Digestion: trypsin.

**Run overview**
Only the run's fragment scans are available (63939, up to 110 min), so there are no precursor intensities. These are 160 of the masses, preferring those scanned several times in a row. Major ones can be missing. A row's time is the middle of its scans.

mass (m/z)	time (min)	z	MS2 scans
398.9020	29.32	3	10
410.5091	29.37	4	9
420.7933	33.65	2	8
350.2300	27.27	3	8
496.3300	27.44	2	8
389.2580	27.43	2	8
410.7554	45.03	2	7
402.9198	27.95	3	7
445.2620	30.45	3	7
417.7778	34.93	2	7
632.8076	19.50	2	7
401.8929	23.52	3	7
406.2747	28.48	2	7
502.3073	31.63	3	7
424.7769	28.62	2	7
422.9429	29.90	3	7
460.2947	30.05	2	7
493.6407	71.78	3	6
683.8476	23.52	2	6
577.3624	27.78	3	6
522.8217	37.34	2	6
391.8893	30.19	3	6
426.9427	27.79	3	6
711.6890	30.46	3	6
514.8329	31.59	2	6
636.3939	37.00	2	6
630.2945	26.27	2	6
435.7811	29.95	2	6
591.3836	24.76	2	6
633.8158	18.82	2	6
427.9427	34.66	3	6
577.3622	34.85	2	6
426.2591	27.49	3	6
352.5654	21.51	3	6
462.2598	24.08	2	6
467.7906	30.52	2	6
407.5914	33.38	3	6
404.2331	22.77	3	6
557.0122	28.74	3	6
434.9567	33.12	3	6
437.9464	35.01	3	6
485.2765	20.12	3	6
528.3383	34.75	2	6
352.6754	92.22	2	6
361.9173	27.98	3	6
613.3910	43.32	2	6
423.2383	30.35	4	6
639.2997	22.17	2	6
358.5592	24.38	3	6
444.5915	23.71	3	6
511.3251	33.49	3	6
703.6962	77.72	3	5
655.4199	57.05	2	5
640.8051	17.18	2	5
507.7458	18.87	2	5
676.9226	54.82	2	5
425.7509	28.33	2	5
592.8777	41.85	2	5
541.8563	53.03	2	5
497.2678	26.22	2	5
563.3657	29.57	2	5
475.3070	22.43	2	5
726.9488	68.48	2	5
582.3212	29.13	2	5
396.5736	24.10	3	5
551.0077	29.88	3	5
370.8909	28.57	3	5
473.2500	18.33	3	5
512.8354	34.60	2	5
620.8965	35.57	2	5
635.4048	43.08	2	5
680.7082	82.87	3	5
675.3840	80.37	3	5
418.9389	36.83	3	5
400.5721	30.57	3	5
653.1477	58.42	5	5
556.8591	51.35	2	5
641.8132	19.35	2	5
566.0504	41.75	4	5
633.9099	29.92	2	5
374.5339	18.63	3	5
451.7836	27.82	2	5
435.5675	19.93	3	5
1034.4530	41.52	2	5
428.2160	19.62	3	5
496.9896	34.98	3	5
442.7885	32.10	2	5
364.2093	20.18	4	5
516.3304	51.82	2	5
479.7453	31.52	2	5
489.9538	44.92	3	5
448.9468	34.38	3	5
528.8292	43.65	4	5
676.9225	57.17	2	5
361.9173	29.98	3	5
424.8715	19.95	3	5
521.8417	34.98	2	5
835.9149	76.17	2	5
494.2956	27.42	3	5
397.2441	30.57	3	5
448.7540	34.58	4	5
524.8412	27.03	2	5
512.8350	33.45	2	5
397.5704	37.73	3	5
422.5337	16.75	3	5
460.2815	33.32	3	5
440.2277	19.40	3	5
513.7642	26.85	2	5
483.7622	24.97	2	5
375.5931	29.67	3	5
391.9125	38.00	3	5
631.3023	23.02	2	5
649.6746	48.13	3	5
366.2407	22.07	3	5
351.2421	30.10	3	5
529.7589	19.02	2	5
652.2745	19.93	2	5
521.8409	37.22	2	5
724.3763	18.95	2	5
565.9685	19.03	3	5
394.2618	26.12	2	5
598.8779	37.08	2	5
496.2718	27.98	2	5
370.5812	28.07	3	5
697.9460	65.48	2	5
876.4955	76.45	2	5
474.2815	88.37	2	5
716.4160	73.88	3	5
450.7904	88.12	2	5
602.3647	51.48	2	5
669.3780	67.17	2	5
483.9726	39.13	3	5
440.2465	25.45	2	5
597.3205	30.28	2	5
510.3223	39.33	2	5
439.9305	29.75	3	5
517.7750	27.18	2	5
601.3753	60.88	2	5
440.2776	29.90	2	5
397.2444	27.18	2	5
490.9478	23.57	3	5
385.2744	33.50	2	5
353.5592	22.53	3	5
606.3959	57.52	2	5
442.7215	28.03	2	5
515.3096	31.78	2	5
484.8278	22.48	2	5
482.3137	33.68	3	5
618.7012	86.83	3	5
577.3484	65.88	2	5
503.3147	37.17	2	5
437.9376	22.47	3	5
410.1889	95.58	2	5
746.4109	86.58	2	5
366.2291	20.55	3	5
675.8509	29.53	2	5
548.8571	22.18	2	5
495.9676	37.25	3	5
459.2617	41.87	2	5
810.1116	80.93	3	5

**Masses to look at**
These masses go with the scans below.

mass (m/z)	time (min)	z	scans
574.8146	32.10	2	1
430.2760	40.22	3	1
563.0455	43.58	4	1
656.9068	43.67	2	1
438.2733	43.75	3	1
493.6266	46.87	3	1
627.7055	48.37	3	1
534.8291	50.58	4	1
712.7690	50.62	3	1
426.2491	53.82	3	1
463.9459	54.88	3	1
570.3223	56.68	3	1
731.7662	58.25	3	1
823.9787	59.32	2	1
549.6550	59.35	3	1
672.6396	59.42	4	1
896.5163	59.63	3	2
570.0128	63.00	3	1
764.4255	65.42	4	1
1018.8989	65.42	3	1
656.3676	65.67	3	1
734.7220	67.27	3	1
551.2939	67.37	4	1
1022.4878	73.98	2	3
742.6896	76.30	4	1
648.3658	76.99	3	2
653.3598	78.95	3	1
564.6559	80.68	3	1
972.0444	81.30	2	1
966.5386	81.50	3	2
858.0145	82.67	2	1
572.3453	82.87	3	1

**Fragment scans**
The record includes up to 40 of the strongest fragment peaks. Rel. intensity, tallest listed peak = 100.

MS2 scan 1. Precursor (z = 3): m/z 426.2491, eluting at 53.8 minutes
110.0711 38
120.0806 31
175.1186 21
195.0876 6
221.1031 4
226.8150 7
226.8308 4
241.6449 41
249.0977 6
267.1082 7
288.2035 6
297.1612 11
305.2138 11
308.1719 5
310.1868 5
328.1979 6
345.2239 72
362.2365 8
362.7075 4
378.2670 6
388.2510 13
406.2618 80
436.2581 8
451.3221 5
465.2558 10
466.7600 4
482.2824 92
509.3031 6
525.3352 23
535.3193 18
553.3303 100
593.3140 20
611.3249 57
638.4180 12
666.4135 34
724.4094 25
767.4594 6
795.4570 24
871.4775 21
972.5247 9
Peptide: (tmtpro)-TFLEHGIR - 0.99
Peak annotations:
110.0711 38 H immonium
120.0806 31 F immonium
175.1186 21 y1
195.0876 6 int(HG)
221.1031 4 unknown
226.8150 7 unknown
226.8308 4 unknown
241.6449 41 y4^2
249.0977 6 int(EH-H2O)
267.1082 7 int(EH)
288.2035 6 y2
297.1612 11 y5-H2O^2
305.2138 11 intact tag
308.1719 5 int(HGI)
310.1868 5 unknown
328.1979 6 y3-NH3
345.2239 72 y3
362.2365 8 unknown
362.7075 4 y6^2
378.2670 6 a1
388.2510 13 unknown
406.2618 80 b1
436.2581 8 unknown
451.3221 5 unknown
465.2558 10 y4-NH3
466.7600 4 b5^2
482.2824 92 y4
509.3031 6 unknown
525.3352 23 a2
535.3193 18 b2-H2O
553.3303 100 b2
593.3140 20 y5-H2O
611.3249 57 y5
638.4180 12 a3
666.4135 34 b3
724.4094 25 y6
767.4594 6 a4
795.4570 24 b4
871.4775 21 y7
972.5247 9 unknown

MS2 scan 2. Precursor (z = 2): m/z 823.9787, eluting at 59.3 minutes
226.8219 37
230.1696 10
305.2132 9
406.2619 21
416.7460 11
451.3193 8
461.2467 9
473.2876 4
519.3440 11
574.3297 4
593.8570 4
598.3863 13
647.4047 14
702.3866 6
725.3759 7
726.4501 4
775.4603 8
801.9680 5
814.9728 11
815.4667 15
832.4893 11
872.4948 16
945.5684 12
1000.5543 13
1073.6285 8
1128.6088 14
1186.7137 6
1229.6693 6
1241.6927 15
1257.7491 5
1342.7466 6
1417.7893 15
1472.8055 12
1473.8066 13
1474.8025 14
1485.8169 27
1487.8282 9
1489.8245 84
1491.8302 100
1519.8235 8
Peptide: (tmtpro)-TLQQGIQLAQSR - 0.99
Peak annotations:
226.8219 37 unknown
230.1696 10 unknown
305.2132 9 intact tag
406.2619 21 b1
416.7460 11 unknown
451.3193 8 unknown
461.2467 9 y4
473.2876 4 unknown
519.3440 11 b2
574.3297 4 y5
593.8570 4 unknown
598.3863 13 unknown
647.4047 14 b3
702.3866 6 y6
725.3759 7 unknown
726.4501 4 unknown
775.4603 8 b4
801.9680 5 unknown
814.9728 11 parent-H2O^2
815.4667 15 y7
832.4893 11 b5
872.4948 16 y8
945.5684 12 b6
1000.5543 13 y9
1073.6285 8 b7
1128.6088 14 y10
1186.7137 6 b8
1229.6693 6 unknown
1241.6927 15 y11
1257.7491 5 b9
1342.7466 6 unknown
1417.7893 15 unknown
1472.8055 12 unknown
1473.8066 13 unknown
1474.8025 14 unknown
1485.8169 27 unknown
1487.8282 9 unknown
1489.8245 84 unknown
1491.8302 100 unknown
1519.8235 8 unknown

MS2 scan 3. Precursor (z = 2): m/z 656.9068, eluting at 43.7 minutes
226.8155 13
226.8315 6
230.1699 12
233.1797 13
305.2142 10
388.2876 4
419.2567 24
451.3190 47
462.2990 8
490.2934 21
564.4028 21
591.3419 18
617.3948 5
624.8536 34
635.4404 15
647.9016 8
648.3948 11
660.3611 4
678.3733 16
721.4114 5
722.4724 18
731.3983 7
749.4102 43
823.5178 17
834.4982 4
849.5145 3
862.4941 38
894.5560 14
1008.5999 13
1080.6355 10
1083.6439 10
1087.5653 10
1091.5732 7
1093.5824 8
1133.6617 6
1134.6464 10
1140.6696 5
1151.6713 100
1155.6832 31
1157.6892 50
Peptide: (tmtpro)-NATSAIK(tmtpro) - 0.99
Peak annotations:
226.8155 13 unknown
226.8315 6 unknown
230.1699 12 unknown
233.1797 13 unknown
305.2142 10 intact tag
388.2876 4 unknown
419.2567 24 b1
451.3190 47 y1
462.2990 8 a2
490.2934 21 b2
564.4028 21 y2
591.3419 18 b3
617.3948 5 unknown
624.8536 34 unknown
635.4404 15 y3
647.9016 8 parent-H2O^2
648.3948 11 parent-NH3^2
660.3611 4 b4-H2O
678.3733 16 b4
721.4114 5 a5
722.4724 18 y4
731.3983 7 b5-H2O
749.4102 43 b5
823.5178 17 y5
834.4982 4 a6
849.5145 3 unknown
862.4941 38 b6
894.5560 14 y6
1008.5999 13 unknown
1080.6355 10 unknown
1083.6439 10 unknown
1087.5653 10 unknown
1091.5732 7 unknown
1093.5824 8 unknown
1133.6617 6 unknown
1134.6464 10 unknown
1140.6696 5 unknown
1151.6713 100 unknown
1155.6832 31 unknown
1157.6892 50 unknown

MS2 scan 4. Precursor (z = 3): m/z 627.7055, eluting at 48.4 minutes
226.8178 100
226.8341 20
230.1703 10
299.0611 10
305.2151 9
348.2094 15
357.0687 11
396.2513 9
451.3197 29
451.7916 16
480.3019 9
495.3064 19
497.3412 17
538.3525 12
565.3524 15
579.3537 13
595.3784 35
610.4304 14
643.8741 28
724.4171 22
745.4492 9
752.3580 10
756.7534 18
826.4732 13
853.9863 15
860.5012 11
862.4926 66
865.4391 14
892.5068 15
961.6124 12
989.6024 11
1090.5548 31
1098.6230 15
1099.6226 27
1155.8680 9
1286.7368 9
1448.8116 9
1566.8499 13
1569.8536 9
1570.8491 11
Peptide: (tmtpro)-RLNTLSPAEGSK(tmtpro) - 0.99
Peak annotations:
226.8178 100 unknown
226.8341 20 unknown
230.1703 10 unknown
299.0611 10 unknown
305.2151 9 intact tag
348.2094 15 unknown
357.0687 11 unknown
396.2513 9 unknown
451.3197 29 y1
451.7916 16 b5^2
480.3019 9 unknown
495.3064 19 b6^2
497.3412 17 unknown
538.3525 12 y2
565.3524 15 unknown
579.3537 13 b8^2
595.3784 35 y3
610.4304 14 unknown
643.8741 28 b9^2
724.4171 22 y4
745.4492 9 unknown
752.3580 10 unknown
756.7534 18 unknown
826.4732 13 unknown
853.9863 15 unknown
860.5012 11 unknown
862.4926 66 unknown
865.4391 14 unknown
892.5068 15 y6
961.6124 12 a6
989.6024 11 b6
1090.5548 31 unknown
1098.6230 15 unknown
1099.6226 27 unknown
1155.8680 9 unknown
1286.7368 9 b9
1448.8116 9 unknown
1566.8499 13 unknown
1569.8536 9 unknown
1570.8491 11 unknown

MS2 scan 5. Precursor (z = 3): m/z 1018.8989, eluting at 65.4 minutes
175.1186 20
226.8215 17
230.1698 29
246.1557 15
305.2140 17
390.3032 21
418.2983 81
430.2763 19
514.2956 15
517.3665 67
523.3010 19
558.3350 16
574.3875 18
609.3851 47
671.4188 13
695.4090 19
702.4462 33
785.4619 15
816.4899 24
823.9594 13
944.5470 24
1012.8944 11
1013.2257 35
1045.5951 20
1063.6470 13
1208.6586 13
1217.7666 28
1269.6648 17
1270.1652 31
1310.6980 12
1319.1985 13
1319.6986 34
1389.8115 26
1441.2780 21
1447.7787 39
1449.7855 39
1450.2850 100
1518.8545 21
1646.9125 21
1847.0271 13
Peptide: (tmtpro)-LVGQNQTYTVQEGDK(tmtpro)NLQAIAR - 0.99
Peak annotations:
175.1186 20 y1
226.8215 17 unknown
230.1698 29 unknown
246.1557 15 y2
305.2140 17 intact tag
390.3032 21 a1
418.2983 81 b1
430.2763 19 y4
514.2956 15 unknown
517.3665 67 b2
523.3010 19 unknown
558.3350 16 y5
574.3875 18 b3
609.3851 47 y8^2
671.4188 13 y6
695.4090 19 y10^2
702.4462 33 b4
785.4619 15 y7
816.4899 24 b5
823.9594 13 y12^2
944.5470 24 b6
1012.8944 11 parent-H2O^3
1013.2257 35 parent-NH3^3
1045.5951 20 b7
1063.6470 13 unknown
1208.6586 13 b8
1217.7666 28 y8
1269.6648 17 y20^2
1270.1652 31 y20^2 isotope
1310.6980 12 unknown
1319.1985 13 y21^2
1319.6986 34 y21^2 isotope
1389.8115 26 y10
1441.2780 21 unknown
1447.7787 39 unknown
1449.7855 39 unknown
1450.2850 100 unknown
1518.8545 21 y11
1646.9125 21 y12
1847.0271 13 y14

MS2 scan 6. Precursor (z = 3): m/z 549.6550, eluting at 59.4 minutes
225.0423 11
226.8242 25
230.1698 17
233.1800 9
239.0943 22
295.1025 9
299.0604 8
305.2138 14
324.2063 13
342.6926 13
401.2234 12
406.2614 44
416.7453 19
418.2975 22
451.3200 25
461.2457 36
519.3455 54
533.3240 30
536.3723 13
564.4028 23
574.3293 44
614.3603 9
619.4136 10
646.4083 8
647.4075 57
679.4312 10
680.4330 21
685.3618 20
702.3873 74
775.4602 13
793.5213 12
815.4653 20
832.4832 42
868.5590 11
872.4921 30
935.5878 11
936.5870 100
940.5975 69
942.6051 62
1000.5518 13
The same neutral mass as scan 2, in a different charge state and at about the same time. Shared peaks include that scan's b4, b5, y4, y5, y6, y7, y8 and y9.
Peptide: (tmtpro)-TLQQGIQLAQSR - 0.99
Peak annotations:
225.0423 11 unknown
226.8242 25 unknown
230.1698 17 unknown
233.1800 9 unknown
239.0943 22 unknown
295.1025 9 unknown
299.0604 8 unknown
305.2138 14 intact tag
324.2063 13 unknown
342.6926 13 y6-H2O^2
401.2234 12 unknown
406.2614 44 b1
416.7453 19 unknown
418.2975 22 unknown
451.3200 25 unknown
461.2457 36 y4
519.3455 54 b2
533.3240 30 unknown
536.3723 13 unknown
564.4028 23 unknown
574.3293 44 y5
614.3603 9 unknown
619.4136 10 a3
646.4083 8 unknown
647.4075 57 b3
679.4312 10 unknown
680.4330 21 unknown
685.3618 20 y6-NH3
702.3873 74 y6
775.4602 13 b4
793.5213 12 unknown
815.4653 20 y7
832.4832 42 b5
868.5590 11 unknown
872.4921 30 y8
935.5878 11 unknown
936.5870 100 unknown
940.5975 69 unknown
942.6051 62 unknown
1000.5518 13 y9

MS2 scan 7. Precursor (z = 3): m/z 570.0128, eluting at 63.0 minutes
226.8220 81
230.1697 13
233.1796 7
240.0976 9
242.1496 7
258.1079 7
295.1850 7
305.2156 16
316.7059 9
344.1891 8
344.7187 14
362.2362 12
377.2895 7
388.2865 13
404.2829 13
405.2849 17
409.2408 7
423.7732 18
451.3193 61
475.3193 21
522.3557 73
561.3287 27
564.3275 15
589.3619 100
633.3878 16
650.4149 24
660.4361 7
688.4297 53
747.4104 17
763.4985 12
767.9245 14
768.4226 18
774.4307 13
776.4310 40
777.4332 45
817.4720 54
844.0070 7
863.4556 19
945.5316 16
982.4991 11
Peptide: (tmtpro)-GLNVEQLQAK(tmtpro) - 0.99
Peak annotations:
226.8220 81 unknown
230.1697 13 unknown
233.1796 7 unknown
240.0976 9 int(EQ-H2O)
242.1496 7 int(QL)
258.1079 7 int(EQ)
295.1850 7 unknown
305.2156 16 intact tag
316.7059 9 unknown
344.1891 8 unknown
344.7187 14 unknown
362.2362 12 b1
377.2895 7 unknown
388.2865 13 unknown
404.2829 13 unknown
405.2849 17 unknown
409.2408 7 unknown
423.7732 18 unknown
451.3193 61 y1
475.3193 21 b2
522.3557 73 y2
561.3287 27 unknown
564.3275 15 unknown
589.3619 100 b3
633.3878 16 y3-NH3
650.4149 24 y3
660.4361 7 a4
688.4297 53 b4
747.4104 17 unknown
763.4985 12 y4
767.9245 14 unknown
768.4226 18 unknown
774.4307 13 unknown
776.4310 40 unknown
777.4332 45 unknown
817.4720 54 b5
844.0070 7 unknown
863.4556 19 unknown
945.5316 16 b6
982.4991 11 unknown

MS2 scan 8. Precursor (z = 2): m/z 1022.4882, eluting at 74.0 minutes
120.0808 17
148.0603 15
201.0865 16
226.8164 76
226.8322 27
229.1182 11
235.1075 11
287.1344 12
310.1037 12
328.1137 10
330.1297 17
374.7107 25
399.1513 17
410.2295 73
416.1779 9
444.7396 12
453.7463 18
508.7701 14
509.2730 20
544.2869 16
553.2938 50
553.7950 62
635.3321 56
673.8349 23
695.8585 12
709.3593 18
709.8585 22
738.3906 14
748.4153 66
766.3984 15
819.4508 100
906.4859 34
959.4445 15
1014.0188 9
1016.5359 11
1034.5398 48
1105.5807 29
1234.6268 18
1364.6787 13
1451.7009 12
Peptide: (tmtpro)-SQDLASQAEESFVEAE - 0.99
Peak annotations:
120.0808 17 F immonium
148.0603 15 y1
201.0865 16 y2-H2O
226.8164 76 unknown
226.8322 27 unknown
229.1182 11 int(DL)
235.1075 11 int(SF)
287.1344 12 int(ASQ)
310.1037 12 unknown
328.1137 10 unknown
330.1297 17 y3-H2O
374.7107 25 unknown
399.1513 17 unknown
410.2295 73 unknown
416.1779 9 int(SQAE)
444.7396 12 unknown
453.7463 18 unknown
508.7701 14 unknown
509.2730 20 unknown
544.2869 16 unknown
553.2938 50 unknown
553.7950 62 unknown
635.3321 56 b3
673.8349 23 unknown
695.8585 12 unknown
709.3593 18 unknown
709.8585 22 unknown
738.3906 14 unknown
748.4153 66 b4
766.3984 15 unknown
819.4508 100 b5
906.4859 34 b6
959.4445 15 unknown
1014.0188 9 unknown
1016.5359 11 b7-H2O
1034.5398 48 b7
1105.5807 29 b8
1234.6268 18 b9
1364.6787 13 unknown
1451.7009 12 unknown

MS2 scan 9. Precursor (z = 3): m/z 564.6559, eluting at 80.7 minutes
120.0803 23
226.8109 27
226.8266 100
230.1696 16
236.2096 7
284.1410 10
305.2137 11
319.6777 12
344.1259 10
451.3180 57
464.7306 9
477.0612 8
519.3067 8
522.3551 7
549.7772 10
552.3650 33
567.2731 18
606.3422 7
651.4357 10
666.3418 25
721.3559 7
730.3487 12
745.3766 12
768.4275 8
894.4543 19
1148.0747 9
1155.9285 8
Peptide: (tmtpro)-M(ox)DVLDFVTK(tmtpro) - 0.99
Peak annotations:
120.0803 23 F immonium
226.8109 27 unknown
226.8266 100 unknown
230.1696 16 unknown
236.2096 7 unknown
284.1410 10 unknown
305.2137 11 intact tag
319.6777 12 unknown
344.1259 10 unknown
451.3180 57 y1
464.7306 9 unknown
477.0612 8 unknown
519.3067 8 unknown
522.3551 7 unknown
549.7772 10 unknown
552.3650 33 y2
567.2731 18 b2
606.3422 7 unknown
651.4357 10 y3
666.3418 25 b3
721.3559 7 unknown
730.3487 12 unknown
745.3766 12 unknown
768.4275 8 unknown
894.4543 19 b5
1148.0747 9 unknown
1155.9285 8 unknown

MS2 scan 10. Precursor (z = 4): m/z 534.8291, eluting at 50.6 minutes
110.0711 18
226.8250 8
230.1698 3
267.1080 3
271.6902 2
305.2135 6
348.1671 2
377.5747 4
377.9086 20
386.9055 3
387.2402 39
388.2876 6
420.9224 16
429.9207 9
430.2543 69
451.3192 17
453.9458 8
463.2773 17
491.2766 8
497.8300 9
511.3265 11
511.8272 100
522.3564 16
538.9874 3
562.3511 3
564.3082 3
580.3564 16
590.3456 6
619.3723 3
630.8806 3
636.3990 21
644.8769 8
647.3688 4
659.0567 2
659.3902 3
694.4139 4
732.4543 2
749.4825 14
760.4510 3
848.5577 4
Peptide: (tmtpro)-EGVK(tmtpro)HEVLNAK(tmtpro) - 0.99
Peak annotations:
110.0711 18 H immonium
226.8250 8 unknown
230.1698 3 unknown
267.1080 3 int(HE)
271.6902 2 unknown
305.2135 6 intact tag
348.1671 2 unknown
377.5747 4 unknown
377.9086 20 unknown
386.9055 3 unknown
387.2402 39 b5^3
388.2876 6 unknown
420.9224 16 unknown
429.9207 9 unknown
430.2543 69 b6^3
451.3192 17 y1
453.9458 8 unknown
463.2773 17 b7^3
491.2766 8 b2
497.8300 9 unknown
511.3265 11 unknown
511.8272 100 b4^2
522.3564 16 y2
538.9874 3 b9^3
562.3511 3 a3
564.3082 3 unknown
580.3564 16 b5^2
590.3456 6 b3
619.3723 3 y3-NH3
630.8806 3 unknown
636.3990 21 y3
644.8769 8 b6^2
647.3688 4 unknown
659.0567 2 unknown
659.3902 3 unknown
694.4139 4 b7^2
732.4543 2 y4-NH3
749.4825 14 y4
760.4510 3 unknown
848.5577 4 y5

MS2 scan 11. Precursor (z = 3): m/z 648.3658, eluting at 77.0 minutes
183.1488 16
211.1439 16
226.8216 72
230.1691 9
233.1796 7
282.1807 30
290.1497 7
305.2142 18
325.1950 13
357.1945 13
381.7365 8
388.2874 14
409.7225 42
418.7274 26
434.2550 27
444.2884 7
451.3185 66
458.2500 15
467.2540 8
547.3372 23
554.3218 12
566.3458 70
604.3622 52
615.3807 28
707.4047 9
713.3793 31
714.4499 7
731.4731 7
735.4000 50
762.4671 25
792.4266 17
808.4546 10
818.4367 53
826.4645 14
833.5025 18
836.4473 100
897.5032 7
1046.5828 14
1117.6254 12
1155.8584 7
Peptide: (tmtpro)-EIGMTPLALM(ox)DK(tmtpro) - 0.99
Peak annotations:
183.1488 16 int(PL-CO)
211.1439 16 int(PL)
226.8216 72 unknown
230.1691 9 unknown
233.1796 7 unknown
282.1807 30 int(PLA)
290.1497 7 unknown
305.2142 18 intact tag
325.1950 13 y3-CH4SO^2
357.1945 13 y3^2
381.7365 8 unknown
388.2874 14 unknown
409.7225 42 unknown
418.7274 26 unknown
434.2550 27 b1
444.2884 7 unknown
451.3185 66 y1
458.2500 15 unknown
467.2540 8 unknown
547.3372 23 b2
554.3218 12 y7^2
566.3458 70 y2
604.3622 52 b3
615.3807 28 unknown
707.4047 9 a4
713.3793 31 y3
714.4499 7 unknown
731.4731 7 unknown
735.4000 50 b4
762.4671 25 y4-CH4SO
792.4266 17 unknown
808.4546 10 y4-H2O
818.4367 53 b5-H2O
826.4645 14 y4
833.5025 18 y5-CH4SO
836.4473 100 b5
897.5032 7 y5
1046.5828 14 b7
1117.6254 12 b8
1155.8584 7 unknown

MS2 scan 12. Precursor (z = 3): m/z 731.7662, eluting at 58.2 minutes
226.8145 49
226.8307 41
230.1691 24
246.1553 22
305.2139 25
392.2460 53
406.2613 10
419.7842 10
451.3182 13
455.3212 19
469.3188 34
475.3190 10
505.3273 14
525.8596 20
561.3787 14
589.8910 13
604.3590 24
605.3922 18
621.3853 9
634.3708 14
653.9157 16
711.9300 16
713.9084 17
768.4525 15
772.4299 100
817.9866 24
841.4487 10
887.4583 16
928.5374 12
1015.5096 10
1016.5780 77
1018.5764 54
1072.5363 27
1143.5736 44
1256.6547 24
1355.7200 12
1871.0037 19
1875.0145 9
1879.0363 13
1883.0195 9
Peptide: (tmtpro)-TK(tmtpro)VIAGGAN(deam)NVLAEAR - 0.98
Peak annotations:
226.8145 49 unknown
226.8307 41 unknown
230.1691 24 unknown
246.1553 22 y2
305.2139 25 intact tag
392.2460 53 unknown
406.2613 10 b1
419.7842 10 b2^2
451.3182 13 unknown
455.3212 19 unknown
469.3188 34 b3^2
475.3190 10 unknown
505.3273 14 unknown
525.8596 20 b4^2
561.3787 14 b5^2
589.8910 13 b6^2
604.3590 24 unknown
605.3922 18 unknown
621.3853 9 unknown
634.3708 14 unknown
653.9157 16 b8^2
711.9300 16 unknown
713.9084 17 unknown
768.4525 15 b10^2
772.4299 100 y7
817.9866 24 b11^2
841.4487 10 unknown
887.4583 16 y8
928.5374 12 unknown
1015.5096 10 y10
1016.5780 77 unknown
1018.5764 54 unknown
1072.5363 27 y11
1143.5736 44 y12
1256.6547 24 y13
1355.7200 12 y14
1871.0037 19 unknown
1875.0145 9 unknown
1879.0363 13 unknown
1883.0195 9 unknown

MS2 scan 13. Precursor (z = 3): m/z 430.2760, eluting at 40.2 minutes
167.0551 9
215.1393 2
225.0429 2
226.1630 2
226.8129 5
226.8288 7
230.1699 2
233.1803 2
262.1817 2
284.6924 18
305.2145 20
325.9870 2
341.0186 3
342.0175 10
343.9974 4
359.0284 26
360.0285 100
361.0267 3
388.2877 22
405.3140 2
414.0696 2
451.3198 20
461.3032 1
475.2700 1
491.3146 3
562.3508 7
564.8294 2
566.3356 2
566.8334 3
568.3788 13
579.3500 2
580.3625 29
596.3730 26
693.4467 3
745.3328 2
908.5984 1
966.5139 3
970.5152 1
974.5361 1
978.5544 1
Peptide: unidentified

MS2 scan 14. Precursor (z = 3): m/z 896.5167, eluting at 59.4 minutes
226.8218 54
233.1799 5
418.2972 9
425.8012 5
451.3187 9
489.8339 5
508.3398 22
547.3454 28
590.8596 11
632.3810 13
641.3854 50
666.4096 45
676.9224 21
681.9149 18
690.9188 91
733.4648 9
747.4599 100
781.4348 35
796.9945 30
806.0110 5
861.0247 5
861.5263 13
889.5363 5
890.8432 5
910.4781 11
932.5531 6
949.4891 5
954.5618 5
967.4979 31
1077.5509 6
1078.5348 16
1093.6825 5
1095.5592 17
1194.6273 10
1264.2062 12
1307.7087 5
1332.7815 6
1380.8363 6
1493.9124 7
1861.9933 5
Peptide: (tmtpro)-IK(tmtpro)GADSTVLVQGEN(deam)GTGK(tmtpro) - 0.99
Peak annotations:
226.8218 54 unknown
233.1799 5 unknown
418.2972 9 b1
425.8012 5 b2^2
451.3187 9 y1
489.8339 5 b4^2
508.3398 22 y2
547.3454 28 b5^2
590.8596 11 b6^2
632.3810 13 b7-H2O^2
641.3854 50 b7^2
666.4096 45 y4
676.9224 21 unknown
681.9149 18 b8-H2O^2
690.9188 91 b8^2
733.4648 9 unknown
747.4599 100 b9^2
781.4348 35 y5
796.9945 30 b10^2
806.0110 5 unknown
861.0247 5 b11^2
861.5263 13 unknown
889.5363 5 b12^2
890.8432 5 parent-NH3^3
910.4781 11 y6
932.5531 6 unknown
949.4891 5 y7-H2O
954.5618 5 unknown
967.4979 31 y7
1077.5509 6 y8-H2O
1078.5348 16 y8-NH3
1093.6825 5 b5
1095.5592 17 y8
1194.6273 10 y9
1264.2062 12 unknown
1307.7087 5 y10
1332.7815 6 unknown
1380.8363 6 b8
1493.9124 7 b9
1861.9933 5 unknown

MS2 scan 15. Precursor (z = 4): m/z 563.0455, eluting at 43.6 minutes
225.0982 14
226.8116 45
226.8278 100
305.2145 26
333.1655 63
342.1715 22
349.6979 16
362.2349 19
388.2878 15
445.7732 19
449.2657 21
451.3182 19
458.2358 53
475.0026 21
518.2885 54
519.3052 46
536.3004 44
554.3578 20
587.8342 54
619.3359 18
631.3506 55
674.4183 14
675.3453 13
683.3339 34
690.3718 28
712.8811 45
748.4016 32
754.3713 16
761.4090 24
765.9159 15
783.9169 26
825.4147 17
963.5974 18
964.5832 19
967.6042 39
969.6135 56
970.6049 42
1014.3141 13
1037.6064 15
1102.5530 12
Peptide: (tmtpro)-GSSM(ox)AAYSHFK(tmtpro)PADR - 0.99
Peak annotations:
225.0982 14 int(SH)
226.8116 45 unknown
226.8278 100 unknown
305.2145 26 intact tag
333.1655 63 unknown
342.1715 22 unknown
349.6979 16 unknown
362.2349 19 b1
388.2878 15 unknown
445.7732 19 y5^2
449.2657 21 b2
451.3182 19 unknown
458.2358 53 y4
475.0026 21 unknown
518.2885 54 b3-H2O
519.3052 46 y6^2
536.3004 44 b3
554.3578 20 unknown
587.8342 54 y7^2
619.3359 18 b4-CH4SO
631.3506 55 y8^2
674.4183 14 unknown
675.3453 13 unknown
683.3339 34 b4
690.3718 28 b5-CH4SO
712.8811 45 y9^2
748.4016 32 y10^2
754.3713 16 b5
761.4090 24 b6-CH4SO
765.9159 15 unknown
783.9169 26 y11^2
825.4147 17 b6
963.5974 18 unknown
964.5832 19 unknown
967.6042 39 unknown
969.6135 56 unknown
970.6049 42 unknown
1014.3141 13 unknown
1037.6064 15 y6
1102.5530 12 unknown

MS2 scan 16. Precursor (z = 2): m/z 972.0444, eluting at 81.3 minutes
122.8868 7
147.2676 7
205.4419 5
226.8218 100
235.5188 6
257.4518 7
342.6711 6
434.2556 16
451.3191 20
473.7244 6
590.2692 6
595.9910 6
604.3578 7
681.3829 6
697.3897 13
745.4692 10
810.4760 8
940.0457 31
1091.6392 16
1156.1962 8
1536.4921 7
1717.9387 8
The same neutral mass as scan 11, in a different charge state, but 4 min later. A modification may sit on another residue here, which would move the fragments between the two sites. The peaks in common include scan 11's b1, b3 and y1.
Peptide: (tmtpro)-EIGM(ox)TPLALMDK(tmtpro) - 0.99
Peak annotations:
122.8868 7 unknown
147.2676 7 unknown
205.4419 5 unknown
226.8218 100 unknown
235.5188 6 unknown
257.4518 7 unknown
342.6711 6 unknown
434.2556 16 b1
451.3191 20 y1
473.7244 6 unknown
590.2692 6 unknown
595.9910 6 unknown
604.3578 7 b3
681.3829 6 unknown
697.3897 13 y3
745.4692 10 unknown
810.4760 8 y4
940.0457 31 parent-CH4SO^2
1091.6392 16 y7
1156.1962 8 unknown
1536.4921 7 unknown
1717.9387 8 unknown

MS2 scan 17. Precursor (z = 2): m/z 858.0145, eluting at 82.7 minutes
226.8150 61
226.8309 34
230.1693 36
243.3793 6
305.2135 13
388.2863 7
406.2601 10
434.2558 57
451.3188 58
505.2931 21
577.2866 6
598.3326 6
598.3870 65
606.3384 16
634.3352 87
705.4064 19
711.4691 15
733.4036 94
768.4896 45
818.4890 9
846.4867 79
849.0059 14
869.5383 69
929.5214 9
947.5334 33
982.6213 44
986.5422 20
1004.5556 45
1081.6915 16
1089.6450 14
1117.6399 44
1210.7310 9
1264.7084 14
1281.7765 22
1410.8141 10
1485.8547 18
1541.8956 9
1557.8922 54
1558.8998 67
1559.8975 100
Peptide: (tmtpro)-EAEVITGIFK(tmtpro) - 0.99
Peak annotations:
226.8150 61 unknown
226.8309 34 unknown
230.1693 36 unknown
243.3793 6 unknown
305.2135 13 intact tag
388.2863 7 unknown
406.2601 10 a1
434.2558 57 b1
451.3188 58 y1
505.2931 21 b2
577.2866 6 unknown
598.3326 6 unknown
598.3870 65 y2
606.3384 16 a3
634.3352 87 b3
705.4064 19 a4
711.4691 15 y3
733.4036 94 b4
768.4896 45 y4
818.4890 9 a5
846.4867 79 b5
849.0059 14 parent-H2O^2
869.5383 69 y5
929.5214 9 b6-H2O
947.5334 33 b6
982.6213 44 y6
986.5422 20 b7-H2O
1004.5556 45 b7
1081.6915 16 y7
1089.6450 14 a8
1117.6399 44 b8
1210.7310 9 y8
1264.7084 14 b9
1281.7765 22 y9
1410.8141 10 unknown
1485.8547 18 unknown
1541.8956 9 unknown
1557.8922 54 unknown
1558.8998 67 unknown
1559.8975 100 unknown

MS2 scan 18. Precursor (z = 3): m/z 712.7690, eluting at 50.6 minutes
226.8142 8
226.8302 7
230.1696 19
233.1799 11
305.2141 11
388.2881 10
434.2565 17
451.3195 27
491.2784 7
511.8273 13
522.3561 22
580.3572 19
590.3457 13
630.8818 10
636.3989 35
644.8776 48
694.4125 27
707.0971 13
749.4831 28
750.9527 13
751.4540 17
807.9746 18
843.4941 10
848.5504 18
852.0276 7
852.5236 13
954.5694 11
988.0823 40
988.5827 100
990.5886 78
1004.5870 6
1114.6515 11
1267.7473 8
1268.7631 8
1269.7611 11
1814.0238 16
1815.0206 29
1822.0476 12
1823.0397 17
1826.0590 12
The same neutral mass as scan 10, in a different charge state and at about the same time. Shared peaks include scan 10's b5^2, b6^2, b7^2, y1, y2, y3, y4 and y5.
Peptide: (tmtpro)-EGVK(tmtpro)HEVLNAK(tmtpro) - 0.99
Peak annotations:
226.8142 8 unknown
226.8302 7 unknown
230.1696 19 unknown
233.1799 11 unknown
305.2141 11 intact tag
388.2881 10 unknown
434.2565 17 b1
451.3195 27 y1
491.2784 7 b2
511.8273 13 b4^2
522.3561 22 y2
580.3572 19 b5^2
590.3457 13 b3
630.8818 10 unknown
636.3989 35 y3
644.8776 48 b6^2
694.4125 27 b7^2
707.0971 13 parent-NH3^3
749.4831 28 y4
750.9527 13 b8^2
751.4540 17 b8^2 isotope
807.9746 18 b9^2
843.4941 10 b10^2
848.5504 18 y5
852.0276 7 y10^2
852.5236 13 y10^2 isotope
954.5694 11 unknown
988.0823 40 unknown
988.5827 100 unknown
990.5886 78 unknown
1004.5870 6 unknown
1114.6515 11 y7
1267.7473 8 unknown
1268.7631 8 unknown
1269.7611 11 unknown
1814.0238 16 unknown
1815.0206 29 unknown
1822.0476 12 unknown
1823.0397 17 unknown
1826.0590 12 unknown

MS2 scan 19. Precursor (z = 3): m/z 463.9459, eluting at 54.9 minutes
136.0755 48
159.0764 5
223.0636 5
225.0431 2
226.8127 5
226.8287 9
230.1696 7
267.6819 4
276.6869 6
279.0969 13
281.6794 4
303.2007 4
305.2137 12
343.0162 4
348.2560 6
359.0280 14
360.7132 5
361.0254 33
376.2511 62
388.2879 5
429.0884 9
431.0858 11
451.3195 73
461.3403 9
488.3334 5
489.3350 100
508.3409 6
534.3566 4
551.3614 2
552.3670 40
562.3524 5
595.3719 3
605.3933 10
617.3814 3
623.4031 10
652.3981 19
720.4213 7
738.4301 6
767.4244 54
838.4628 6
Peptide: (tmtpro)-ALYDATK(tmtpro) - 0.99
Peak annotations:
136.0755 48 Y immonium
159.0764 5 unknown
223.0636 5 unknown
225.0431 2 unknown
226.8127 5 unknown
226.8287 9 unknown
230.1696 7 unknown
267.6819 4 y2-H2O^2
276.6869 6 y2^2
279.0969 13 int(YD)
281.6794 4 unknown
303.2007 4 y3-H2O^2
305.2137 12 intact tag
343.0162 4 unknown
348.2560 6 a1
359.0280 14 unknown
360.7132 5 y4-H2O^2
361.0254 33 unknown
376.2511 62 b1
388.2879 5 unknown
429.0884 9 unknown
431.0858 11 unknown
451.3195 73 y1
461.3403 9 a2
488.3334 5 unknown
489.3350 100 b2
508.3409 6 unknown
534.3566 4 y2-H2O
551.3614 2 unknown
552.3670 40 y2
562.3524 5 unknown
595.3719 3 unknown
605.3933 10 y3-H2O
617.3814 3 unknown
623.4031 10 y3
652.3981 19 b3
720.4213 7 y4-H2O
738.4301 6 y4
767.4244 54 b4
838.4628 6 b5

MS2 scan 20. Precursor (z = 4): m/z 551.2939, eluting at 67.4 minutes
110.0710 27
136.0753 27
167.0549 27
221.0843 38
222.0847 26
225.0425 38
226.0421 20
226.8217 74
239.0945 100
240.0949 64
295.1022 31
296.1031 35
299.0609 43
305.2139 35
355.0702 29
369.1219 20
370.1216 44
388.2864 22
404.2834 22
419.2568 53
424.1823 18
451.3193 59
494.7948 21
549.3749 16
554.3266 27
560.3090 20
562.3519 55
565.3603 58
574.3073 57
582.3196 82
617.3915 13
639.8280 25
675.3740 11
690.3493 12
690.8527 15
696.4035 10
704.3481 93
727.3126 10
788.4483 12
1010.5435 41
Peptide: (tmtpro)-NYVTLDHMEVMNK(tmtpro) - 0.99
Peak annotations:
110.0710 27 H immonium
136.0753 27 Y immonium
167.0549 27 unknown
221.0843 38 unknown
222.0847 26 unknown
225.0425 38 unknown
226.0421 20 unknown
226.8217 74 unknown
239.0945 100 unknown
240.0949 64 unknown
295.1022 31 unknown
296.1031 35 unknown
299.0609 43 unknown
305.2139 35 intact tag
355.0702 29 unknown
369.1219 20 unknown
370.1216 44 unknown
388.2864 22 unknown
404.2834 22 unknown
419.2568 53 b1
424.1823 18 unknown
451.3193 59 y1
494.7948 21 unknown
549.3749 16 unknown
554.3266 27 a2
560.3090 20 unknown
562.3519 55 unknown
565.3603 58 y2
574.3073 57 b7^2
582.3196 82 b2
617.3915 13 unknown
639.8280 25 b8^2
675.3740 11 unknown
690.3493 12 unknown
690.8527 15 unknown
696.4035 10 y3
704.3481 93 b9^2
727.3126 10 unknown
788.4483 12 unknown
1010.5435 41 b6

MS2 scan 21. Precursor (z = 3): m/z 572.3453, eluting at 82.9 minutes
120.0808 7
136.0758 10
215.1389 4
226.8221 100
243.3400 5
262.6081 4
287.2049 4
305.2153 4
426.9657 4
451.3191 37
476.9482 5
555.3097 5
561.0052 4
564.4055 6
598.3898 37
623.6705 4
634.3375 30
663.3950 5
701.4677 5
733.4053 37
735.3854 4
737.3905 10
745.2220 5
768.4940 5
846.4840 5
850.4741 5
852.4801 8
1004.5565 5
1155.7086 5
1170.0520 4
The same neutral mass as scan 17, in a different charge state and at about the same time. Shared peaks include that scan's b3, b4, b5, b7, y1, y2 and y4.
Peptide: (tmtpro)-EAEVITGIFK(tmtpro) - 0.99
Peak annotations:
120.0808 7 F immonium
136.0758 10 unknown
215.1389 4 int(IT)
226.8221 100 unknown
243.3400 5 unknown
262.6081 4 unknown
287.2049 4 unknown
305.2153 4 intact tag
426.9657 4 unknown
451.3191 37 y1
476.9482 5 unknown
555.3097 5 unknown
561.0052 4 unknown
564.4055 6 unknown
598.3898 37 y2
623.6705 4 unknown
634.3375 30 b3
663.3950 5 unknown
701.4677 5 unknown
733.4053 37 b4
735.3854 4 unknown
737.3905 10 unknown
745.2220 5 unknown
768.4940 5 y4
846.4840 5 b5
850.4741 5 unknown
852.4801 8 unknown
1004.5565 5 b7
1155.7086 5 unknown
1170.0520 4 unknown

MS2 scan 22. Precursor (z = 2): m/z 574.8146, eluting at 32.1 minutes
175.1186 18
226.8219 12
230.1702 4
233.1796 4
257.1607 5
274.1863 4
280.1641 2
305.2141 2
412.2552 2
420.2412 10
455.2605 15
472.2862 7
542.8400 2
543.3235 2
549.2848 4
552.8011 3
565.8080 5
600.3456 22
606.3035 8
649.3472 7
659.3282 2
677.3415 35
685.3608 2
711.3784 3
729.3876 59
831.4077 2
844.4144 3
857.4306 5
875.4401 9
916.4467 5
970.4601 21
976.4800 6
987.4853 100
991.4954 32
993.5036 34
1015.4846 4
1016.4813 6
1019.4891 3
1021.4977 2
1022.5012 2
Peptide: (tmtpro)-DEGAPTVR - 0.99
Peak annotations:
175.1186 18 y1
226.8219 12 unknown
230.1702 4 unknown
233.1796 4 unknown
257.1607 5 y2-NH3
274.1863 4 y2
280.1641 2 unknown
305.2141 2 intact tag
412.2552 2 unknown
420.2412 10 b1
455.2605 15 y4-NH3
472.2862 7 y4
542.8400 2 unknown
543.3235 2 y5
549.2848 4 b2
552.8011 3 unknown
565.8080 5 parent-H2O^2
600.3456 22 y6
606.3035 8 b3
649.3472 7 a4
659.3282 2 b4-H2O
677.3415 35 b4
685.3608 2 unknown
711.3784 3 y7-H2O
729.3876 59 y7
831.4077 2 unknown
844.4144 3 unknown
857.4306 5 b6-H2O
875.4401 9 b6
916.4467 5 unknown
970.4601 21 unknown
976.4800 6 unknown
987.4853 100 unknown
991.4954 32 unknown
993.5036 34 unknown
1015.4846 4 unknown
1016.4813 6 unknown
1019.4891 3 unknown
1021.4977 2 unknown
1022.5012 2 unknown

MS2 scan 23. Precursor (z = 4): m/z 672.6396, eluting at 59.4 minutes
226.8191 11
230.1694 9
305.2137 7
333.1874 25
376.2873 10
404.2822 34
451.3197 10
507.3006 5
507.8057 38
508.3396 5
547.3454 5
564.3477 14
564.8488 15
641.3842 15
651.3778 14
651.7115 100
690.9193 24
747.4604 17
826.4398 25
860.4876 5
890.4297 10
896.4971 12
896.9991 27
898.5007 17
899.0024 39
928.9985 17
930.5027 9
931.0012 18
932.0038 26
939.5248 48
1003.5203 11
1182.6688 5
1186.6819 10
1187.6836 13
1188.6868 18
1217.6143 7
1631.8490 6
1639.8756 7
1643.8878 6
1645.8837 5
The same neutral mass as scan 14, in a different charge state and at about the same time. Recurring here: that scan's b5^2, b7^2, b8^2, b9^2, y1 and y2.
Peptide: (tmtpro)-IK(tmtpro)GADSTVLVQGEN(deam)GTGK(tmtpro) - 0.75; alternatively (tmtpro)-IK(tmtpro)GADSTVLVQ(deam)GENGTGK(tmtpro) - 0.05
Peak annotations (first sequence):
226.8191 11 unknown
230.1694 9 unknown
305.2137 7 intact tag
333.1874 25 unknown
376.2873 10 unknown
404.2822 34 unknown
451.3197 10 y1
507.3006 5 unknown
507.8057 38 unknown
508.3396 5 y2
547.3454 5 b5^2
564.3477 14 unknown
564.8488 15 unknown
641.3842 15 b7^2
651.3778 14 unknown
651.7115 100 unknown
690.9193 24 b8^2
747.4604 17 b9^2
826.4398 25 unknown
860.4876 5 unknown
890.4297 10 unknown
896.4971 12 unknown
896.9991 27 unknown
898.5007 17 unknown
899.0024 39 unknown
928.9985 17 unknown
930.5027 9 unknown
931.0012 18 unknown
932.0038 26 unknown
939.5248 48 unknown
1003.5203 11 unknown
1182.6688 5 unknown
1186.6819 10 unknown
1187.6836 13 unknown
1188.6868 18 unknown
1217.6143 7 unknown
1631.8490 6 unknown
1639.8756 7 unknown
1643.8878 6 unknown
1645.8837 5 unknown

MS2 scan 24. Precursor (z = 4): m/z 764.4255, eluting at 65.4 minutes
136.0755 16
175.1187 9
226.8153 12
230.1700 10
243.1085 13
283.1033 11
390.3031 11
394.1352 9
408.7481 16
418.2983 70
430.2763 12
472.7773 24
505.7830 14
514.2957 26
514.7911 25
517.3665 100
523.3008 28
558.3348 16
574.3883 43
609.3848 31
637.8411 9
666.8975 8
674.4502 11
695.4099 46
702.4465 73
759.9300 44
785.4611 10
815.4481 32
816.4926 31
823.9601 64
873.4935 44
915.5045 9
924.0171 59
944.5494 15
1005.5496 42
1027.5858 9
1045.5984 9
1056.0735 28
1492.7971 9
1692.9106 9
Same neutral mass as scan 5, at another charge and at about the same time. Shared peaks include scan 5's b7, y1, y4, y5, y7, y8^2, y10^2 and y12^2.
Peptide: (tmtpro)-LVGQNQTYTVQEGDK(tmtpro)NLQAIAR - 0.99
Peak annotations:
136.0755 16 Y immonium
175.1187 9 y1
226.8153 12 unknown
230.1700 10 unknown
243.1085 13 int(QN)
283.1033 11 unknown
390.3031 11 a1
394.1352 9 unknown
408.7481 16 unknown
418.2983 70 b1
430.2763 12 y4
472.7773 24 unknown
505.7830 14 unknown
514.2957 26 unknown
514.7911 25 unknown
517.3665 100 b2
523.3008 28 unknown
558.3348 16 y5
574.3883 43 b3
609.3848 31 y8^2
637.8411 9 unknown
666.8975 8 y9^2
674.4502 11 a4
695.4099 46 y10^2
702.4465 73 b4
759.9300 44 y11^2
785.4611 10 y7
815.4481 32 y12-NH3^2
816.4926 31 b5
823.9601 64 y12^2
873.4935 44 y13^2
915.5045 9 y14-NH3^2
924.0171 59 y14^2
944.5494 15 b6
1005.5496 42 y15^2
1027.5858 9 b7-H2O
1045.5984 9 b7
1056.0735 28 y16^2
1492.7971 9 unknown
1692.9106 9 unknown

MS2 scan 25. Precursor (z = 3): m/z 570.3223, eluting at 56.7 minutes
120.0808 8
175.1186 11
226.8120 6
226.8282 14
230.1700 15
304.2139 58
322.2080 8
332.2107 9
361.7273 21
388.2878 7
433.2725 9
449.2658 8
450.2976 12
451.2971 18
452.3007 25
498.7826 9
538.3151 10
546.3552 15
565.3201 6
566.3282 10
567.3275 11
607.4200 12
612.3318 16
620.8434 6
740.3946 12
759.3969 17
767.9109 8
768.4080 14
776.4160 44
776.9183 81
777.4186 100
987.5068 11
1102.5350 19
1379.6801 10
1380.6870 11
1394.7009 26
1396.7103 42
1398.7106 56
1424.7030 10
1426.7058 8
Peptide: (tmtpro)-GSYFLDDK(tmtpro)R - 0.99
Peak annotations:
120.0808 8 F immonium
175.1186 11 y1
226.8120 6 unknown
226.8282 14 unknown
230.1700 15 unknown
304.2139 58 y2^2
322.2080 8 unknown
332.2107 9 unknown
361.7273 21 y3^2
388.2878 7 unknown
433.2725 9 unknown
449.2658 8 b2
450.2976 12 unknown
451.2971 18 unknown
452.3007 25 unknown
498.7826 9 unknown
538.3151 10 unknown
546.3552 15 unknown
565.3201 6 unknown
566.3282 10 unknown
567.3275 11 unknown
607.4200 12 y2
612.3318 16 b3
620.8434 6 unknown
740.3946 12 unknown
759.3969 17 b4
767.9109 8 unknown
768.4080 14 unknown
776.4160 44 unknown
776.9183 81 unknown
777.4186 100 unknown
987.5068 11 b6
1102.5350 19 b7
1379.6801 10 unknown
1380.6870 11 unknown
1394.7009 26 unknown
1396.7103 42 unknown
1398.7106 56 unknown
1424.7030 10 unknown
1426.7058 8 unknown

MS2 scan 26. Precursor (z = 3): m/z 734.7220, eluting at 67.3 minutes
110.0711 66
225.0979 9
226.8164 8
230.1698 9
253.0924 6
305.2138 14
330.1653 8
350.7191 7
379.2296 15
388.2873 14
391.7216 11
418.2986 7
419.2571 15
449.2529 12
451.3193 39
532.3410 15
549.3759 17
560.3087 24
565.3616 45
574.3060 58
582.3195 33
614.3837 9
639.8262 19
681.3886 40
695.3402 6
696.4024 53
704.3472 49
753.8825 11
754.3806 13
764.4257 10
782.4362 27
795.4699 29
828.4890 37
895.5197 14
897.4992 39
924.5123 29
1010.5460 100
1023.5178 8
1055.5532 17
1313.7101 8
The same neutral mass as scan 20, in a different charge state and at about the same time. The peaks in common include that scan's b2, b6, b7^2, b8^2, b9^2, y1, y2 and y3.
Peptide: (tmtpro)-NYVTLDHMEVMNK(tmtpro) - 0.99
Peak annotations:
110.0711 66 H immonium
225.0979 9 int(DH-CO)
226.8164 8 unknown
230.1698 9 unknown
253.0924 6 int(DH)
305.2138 14 intact tag
330.1653 8 int(TLD)
350.7191 7 unknown
379.2296 15 unknown
388.2873 14 unknown
391.7216 11 unknown
418.2986 7 unknown
419.2571 15 b1
449.2529 12 unknown
451.3193 39 y1
532.3410 15 unknown
549.3759 17 unknown
560.3087 24 unknown
565.3616 45 y2
574.3060 58 b7^2
582.3195 33 b2
614.3837 9 unknown
639.8262 19 b8^2
681.3886 40 b3
695.3402 6 b9-H2O^2
696.4024 53 y3
704.3472 49 b9^2
753.8825 11 b10^2
754.3806 13 b10^2 isotope
764.4257 10 b4-H2O
782.4362 27 b4
795.4699 29 y4
828.4890 37 unknown
895.5197 14 b5
897.4992 39 unknown
924.5123 29 y5
1010.5460 100 b6
1023.5178 8 unknown
1055.5532 17 y6
1313.7101 8 unknown

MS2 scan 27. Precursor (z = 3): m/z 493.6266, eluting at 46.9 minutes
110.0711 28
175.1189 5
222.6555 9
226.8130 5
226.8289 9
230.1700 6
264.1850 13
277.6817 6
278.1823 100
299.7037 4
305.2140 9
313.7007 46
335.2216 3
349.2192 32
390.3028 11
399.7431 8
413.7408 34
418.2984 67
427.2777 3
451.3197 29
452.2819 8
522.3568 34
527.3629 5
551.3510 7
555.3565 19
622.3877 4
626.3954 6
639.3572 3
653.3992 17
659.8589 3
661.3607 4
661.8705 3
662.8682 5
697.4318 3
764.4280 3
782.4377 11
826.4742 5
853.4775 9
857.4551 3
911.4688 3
Peptide: (tmtpro)-IHAAEMAK(tmtpro) - 0.99
Peak annotations:
110.0711 28 H immonium
175.1189 5 unknown
222.6555 9 unknown
226.8130 5 unknown
226.8289 9 unknown
230.1700 6 unknown
264.1850 13 unknown
277.6817 6 unknown
278.1823 100 b2^2
299.7037 4 unknown
305.2140 9 intact tag
313.7007 46 b3^2
335.2216 3 unknown
349.2192 32 b4^2
390.3028 11 a1
399.7431 8 unknown
413.7408 34 b5^2
418.2984 67 b1
427.2777 3 unknown
451.3197 29 y1
452.2819 8 unknown
522.3568 34 y2
527.3629 5 a2
551.3510 7 unknown
555.3565 19 b2
622.3877 4 unknown
626.3954 6 b3
639.3572 3 unknown
653.3992 17 y3
659.8589 3 unknown
661.3607 4 unknown
661.8705 3 unknown
662.8682 5 unknown
697.4318 3 b4
764.4280 3 y4-H2O
782.4377 11 y4
826.4742 5 b5
853.4775 9 y5
857.4551 3 unknown
911.4688 3 unknown

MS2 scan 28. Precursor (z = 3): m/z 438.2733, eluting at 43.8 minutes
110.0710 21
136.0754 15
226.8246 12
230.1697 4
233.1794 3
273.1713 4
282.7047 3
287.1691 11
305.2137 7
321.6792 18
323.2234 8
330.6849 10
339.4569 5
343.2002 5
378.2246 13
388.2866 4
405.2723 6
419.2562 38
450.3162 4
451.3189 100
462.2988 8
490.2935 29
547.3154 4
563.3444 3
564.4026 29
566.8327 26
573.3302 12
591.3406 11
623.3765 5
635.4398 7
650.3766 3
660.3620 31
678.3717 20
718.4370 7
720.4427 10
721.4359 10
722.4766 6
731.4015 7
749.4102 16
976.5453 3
The same neutral mass as scan 3, in a different charge state and at about the same time. Recurring here: scan 3's b2, b3, b4, b5, y1, y2, y3 and y4.
Peptide: (tmtpro)-NATSAIK(tmtpro) - 0.99
Peak annotations:
110.0710 21 unknown
136.0754 15 unknown
226.8246 12 unknown
230.1697 4 unknown
233.1794 3 unknown
273.1713 4 unknown
282.7047 3 y2^2
287.1691 11 unknown
305.2137 7 intact tag
321.6792 18 unknown
323.2234 8 unknown
330.6849 10 unknown
339.4569 5 unknown
343.2002 5 unknown
378.2246 13 unknown
388.2866 4 unknown
405.2723 6 unknown
419.2562 38 b1
450.3162 4 unknown
451.3189 100 y1
462.2988 8 a2
490.2935 29 b2
547.3154 4 unknown
563.3444 3 a3
564.4026 29 y2
566.8327 26 unknown
573.3302 12 b3-H2O
591.3406 11 b3
623.3765 5 unknown
635.4398 7 y3
650.3766 3 a4
660.3620 31 b4-H2O
678.3717 20 b4
718.4370 7 unknown
720.4427 10 unknown
721.4359 10 unknown
722.4766 6 y4
731.4015 7 b5-H2O
749.4102 16 b5
976.5453 3 unknown

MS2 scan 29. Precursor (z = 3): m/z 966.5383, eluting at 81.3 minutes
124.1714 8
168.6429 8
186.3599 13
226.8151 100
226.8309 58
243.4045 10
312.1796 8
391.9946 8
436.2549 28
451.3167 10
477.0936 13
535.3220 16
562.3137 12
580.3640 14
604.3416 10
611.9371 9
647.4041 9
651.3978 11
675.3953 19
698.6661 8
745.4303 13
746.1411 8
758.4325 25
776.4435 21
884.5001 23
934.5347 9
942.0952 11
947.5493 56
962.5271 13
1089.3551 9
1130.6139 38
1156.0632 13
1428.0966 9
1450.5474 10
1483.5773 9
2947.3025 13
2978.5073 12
Peptide: (tmtpro)-AGEITWPAPPIQVSAQPQAAQ(deam)K(tmtpro) - 0.90
Peak annotations:
124.1714 8 unknown
168.6429 8 unknown
186.3599 13 unknown
226.8151 100 unknown
226.8309 58 unknown
243.4045 10 unknown
312.1796 8 unknown
391.9946 8 unknown
436.2549 28 int(PPIQ)
451.3167 10 y1
477.0936 13 unknown
535.3220 16 int(PPIQV)
562.3137 12 b3
580.3640 14 y2
604.3416 10 int(PAPPIQ)
611.9371 9 unknown
647.4041 9 a4
651.3978 11 y3
675.3953 19 b4
698.6661 8 unknown
745.4303 13 unknown
746.1411 8 unknown
758.4325 25 b5-H2O
776.4435 21 b5
884.5001 23 y14^2
934.5347 9 a6
942.0952 11 unknown
947.5493 56 y6
962.5271 13 b6
1089.3551 9 unknown
1130.6139 38 b8
1156.0632 13 unknown
1428.0966 9 unknown
1450.5474 10 unknown
1483.5773 9 unknown
2947.3025 13 unknown
2978.5073 12 unknown

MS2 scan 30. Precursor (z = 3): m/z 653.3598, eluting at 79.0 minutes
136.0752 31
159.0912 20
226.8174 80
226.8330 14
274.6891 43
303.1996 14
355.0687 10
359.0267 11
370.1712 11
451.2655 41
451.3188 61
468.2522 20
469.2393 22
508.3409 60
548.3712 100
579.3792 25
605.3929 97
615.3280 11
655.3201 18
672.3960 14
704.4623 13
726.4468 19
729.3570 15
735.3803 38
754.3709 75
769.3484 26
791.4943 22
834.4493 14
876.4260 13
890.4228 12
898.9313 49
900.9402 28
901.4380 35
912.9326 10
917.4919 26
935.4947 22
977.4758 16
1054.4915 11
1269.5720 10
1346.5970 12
Peptide: DANPGSQVWVLSVGPK(tmtpro) - 0.90
Peak annotations:
136.0752 31 unknown
159.0912 20 W immonium
226.8174 80 unknown
226.8330 14 unknown
274.6891 43 y2^2
303.1996 14 y3^2
355.0687 10 unknown
359.0267 11 unknown
370.1712 11 int(PGSQ)
451.2655 41 unknown
451.3188 61 y1
468.2522 20 unknown
469.2393 22 int(PGSQV)
508.3409 60 unknown
548.3712 100 y2
579.3792 25 unknown
605.3929 97 y3
615.3280 11 unknown
655.3201 18 int(PGSQVW)
672.3960 14 unknown
704.4623 13 y4
726.4468 19 unknown
729.3570 15 unknown
735.3803 38 unknown
754.3709 75 unknown
769.3484 26 b8
791.4943 22 y5
834.4493 14 unknown
876.4260 13 unknown
890.4228 12 unknown
898.9313 49 unknown
900.9402 28 unknown
901.4380 35 unknown
912.9326 10 unknown
917.4919 26 unknown
935.4947 22 unknown
977.4758 16 unknown
1054.4915 11 b10
1269.5720 10 unknown
1346.5970 12 unknown

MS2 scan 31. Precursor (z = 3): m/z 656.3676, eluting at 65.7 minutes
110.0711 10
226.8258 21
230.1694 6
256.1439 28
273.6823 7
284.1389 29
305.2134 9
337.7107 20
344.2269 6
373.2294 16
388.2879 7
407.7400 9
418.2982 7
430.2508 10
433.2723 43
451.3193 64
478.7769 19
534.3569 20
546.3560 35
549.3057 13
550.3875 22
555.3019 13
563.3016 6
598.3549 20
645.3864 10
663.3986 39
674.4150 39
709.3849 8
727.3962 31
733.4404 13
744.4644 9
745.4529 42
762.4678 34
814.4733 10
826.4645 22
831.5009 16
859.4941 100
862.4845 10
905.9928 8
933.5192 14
Peptide: (tmtpro)-ISLDEAMASGHVK(tmtpro) via the M+1 peak - 0.99
Peak annotations:
110.0711 10 H immonium
226.8258 21 unknown
230.1694 6 unknown
256.1439 28 unknown
273.6823 7 unknown
284.1389 29 unknown
305.2134 9 intact tag
337.7107 20 unknown
344.2269 6 y3^2
373.2294 16 unknown
388.2879 7 unknown
407.7400 9 y5-NH3^2
418.2982 7 b1
430.2508 10 unknown
433.2723 43 unknown
451.3193 64 y1
478.7769 19 unknown
534.3569 20 unknown
546.3560 35 unknown
549.3057 13 unknown
550.3875 22 y2
555.3019 13 unknown
563.3016 6 unknown
598.3549 20 unknown
645.3864 10 unknown
663.3986 39 unknown
674.4150 39 unknown
709.3849 8 unknown
727.3962 31 unknown
733.4404 13 b4
744.4644 9 y4
745.4529 42 unknown
762.4678 34 unknown
814.4733 10 y5-NH3
826.4645 22 unknown
831.5009 16 y5
859.4941 100 unknown
862.4845 10 b5
905.9928 8 unknown
933.5192 14 b6

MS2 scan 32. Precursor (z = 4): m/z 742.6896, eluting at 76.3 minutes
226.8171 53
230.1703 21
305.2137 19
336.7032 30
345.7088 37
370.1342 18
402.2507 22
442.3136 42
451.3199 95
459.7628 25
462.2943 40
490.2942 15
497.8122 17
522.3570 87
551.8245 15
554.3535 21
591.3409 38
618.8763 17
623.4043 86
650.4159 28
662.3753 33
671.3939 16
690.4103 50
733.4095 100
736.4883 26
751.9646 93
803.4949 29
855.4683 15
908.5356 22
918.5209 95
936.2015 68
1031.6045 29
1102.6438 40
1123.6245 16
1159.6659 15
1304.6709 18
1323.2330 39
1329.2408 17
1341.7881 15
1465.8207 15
Peptide: (tmtpro)-AK(tmtpro)DALENDPFFLDK(tmtpro)K(tmtpro) - 0.99
Peak annotations:
226.8171 53 unknown
230.1703 21 unknown
305.2137 19 intact tag
336.7032 30 unknown
345.7088 37 unknown
370.1342 18 unknown
402.2507 22 unknown
442.3136 42 y2^2
451.3199 95 y1
459.7628 25 unknown
462.2943 40 b3^2
490.2942 15 unknown
497.8122 17 b4^2
522.3570 87 unknown
551.8245 15 unknown
554.3535 21 b5^2
591.3409 38 unknown
618.8763 17 b6^2
623.4043 86 unknown
650.4159 28 unknown
662.3753 33 unknown
671.3939 16 unknown
690.4103 50 unknown
733.4095 100 b8^2
736.4883 26 unknown
751.9646 93 y7^2
803.4949 29 unknown
855.4683 15 b10^2
908.5356 22 unknown
918.5209 95 unknown
936.2015 68 unknown
1031.6045 29 unknown
1102.6438 40 unknown
1123.6245 16 unknown
1159.6659 15 unknown
1304.6709 18 unknown
1323.2330 39 unknown
1329.2408 17 unknown
1341.7881 15 unknown
1465.8207 15 b8
Apparently also in the isolation window: (tmtpro)-GQTVLDLAGGTGDLTAK(tmtpro) (3+), giving 490.2942 [b2], 522.3570 [y2], 591.3409 [b3], 623.4043 [y3], 690.4103 [b4], 736.4883 [y4], 803.4949 [b5], 908.5356 [y6], 918.5209 [b6], 1031.6045 [b7], 1102.6438 [b8], 1123.6245 [y9], 1159.6659 [b9]

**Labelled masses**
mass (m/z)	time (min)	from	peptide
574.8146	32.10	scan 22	(tmtpro)-DEGAPTVR
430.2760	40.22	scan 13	unknown
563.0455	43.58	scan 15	(tmtpro)-GSSM(ox)AAYSHFK(tmtpro)PADR
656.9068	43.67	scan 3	(tmtpro)-NATSAIK(tmtpro)
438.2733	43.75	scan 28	(tmtpro)-NATSAIK(tmtpro)
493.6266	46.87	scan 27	(tmtpro)-IHAAEMAK(tmtpro)
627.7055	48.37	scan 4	(tmtpro)-RLNTLSPAEGSK(tmtpro)
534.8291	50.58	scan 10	(tmtpro)-EGVK(tmtpro)HEVLNAK(tmtpro)
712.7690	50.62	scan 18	(tmtpro)-EGVK(tmtpro)HEVLNAK(tmtpro)
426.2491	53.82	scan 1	(tmtpro)-TFLEHGIR
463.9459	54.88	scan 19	(tmtpro)-ALYDATK(tmtpro)
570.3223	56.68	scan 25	(tmtpro)-GSYFLDDK(tmtpro)R
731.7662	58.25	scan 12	(tmtpro)-TK(tmtpro)VIAGGAN(deam)NVLAEAR
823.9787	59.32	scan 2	(tmtpro)-TLQQGIQLAQSR
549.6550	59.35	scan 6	(tmtpro)-TLQQGIQLAQSR
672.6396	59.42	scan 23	(tmtpro)-IK(tmtpro)GADSTVLVQGEN(deam)GTGK(tmtpro) (uncertain)
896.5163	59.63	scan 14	(tmtpro)-IK(tmtpro)GADSTVLVQGEN(deam)GTGK(tmtpro)
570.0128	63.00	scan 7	(tmtpro)-GLNVEQLQAK(tmtpro)
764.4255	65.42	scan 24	(tmtpro)-LVGQNQTYTVQEGDK(tmtpro)NLQAIAR
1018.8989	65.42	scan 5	(tmtpro)-LVGQNQTYTVQEGDK(tmtpro)NLQAIAR
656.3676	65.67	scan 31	(tmtpro)-ISLDEAMASGHVK(tmtpro) via the M+1 peak
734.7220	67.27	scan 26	(tmtpro)-NYVTLDHMEVMNK(tmtpro)
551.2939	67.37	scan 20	(tmtpro)-NYVTLDHMEVMNK(tmtpro)
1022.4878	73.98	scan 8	(tmtpro)-SQDLASQAEESFVEAE
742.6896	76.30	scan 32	(tmtpro)-AK(tmtpro)DALENDPFFLDK(tmtpro)K(tmtpro)
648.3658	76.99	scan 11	(tmtpro)-EIGMTPLALM(ox)DK(tmtpro)
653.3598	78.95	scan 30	DANPGSQVWVLSVGPK(tmtpro)
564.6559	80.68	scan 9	(tmtpro)-M(ox)DVLDFVTK(tmtpro)
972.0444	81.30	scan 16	(tmtpro)-EIGM(ox)TPLALMDK(tmtpro)
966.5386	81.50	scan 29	(tmtpro)-AGEITWPAPPIQVSAQPQAAQ(deam)K(tmtpro)
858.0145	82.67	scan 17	(tmtpro)-EAEVITGIFK(tmtpro)
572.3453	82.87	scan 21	(tmtpro)-EAEVITGIFK(tmtpro)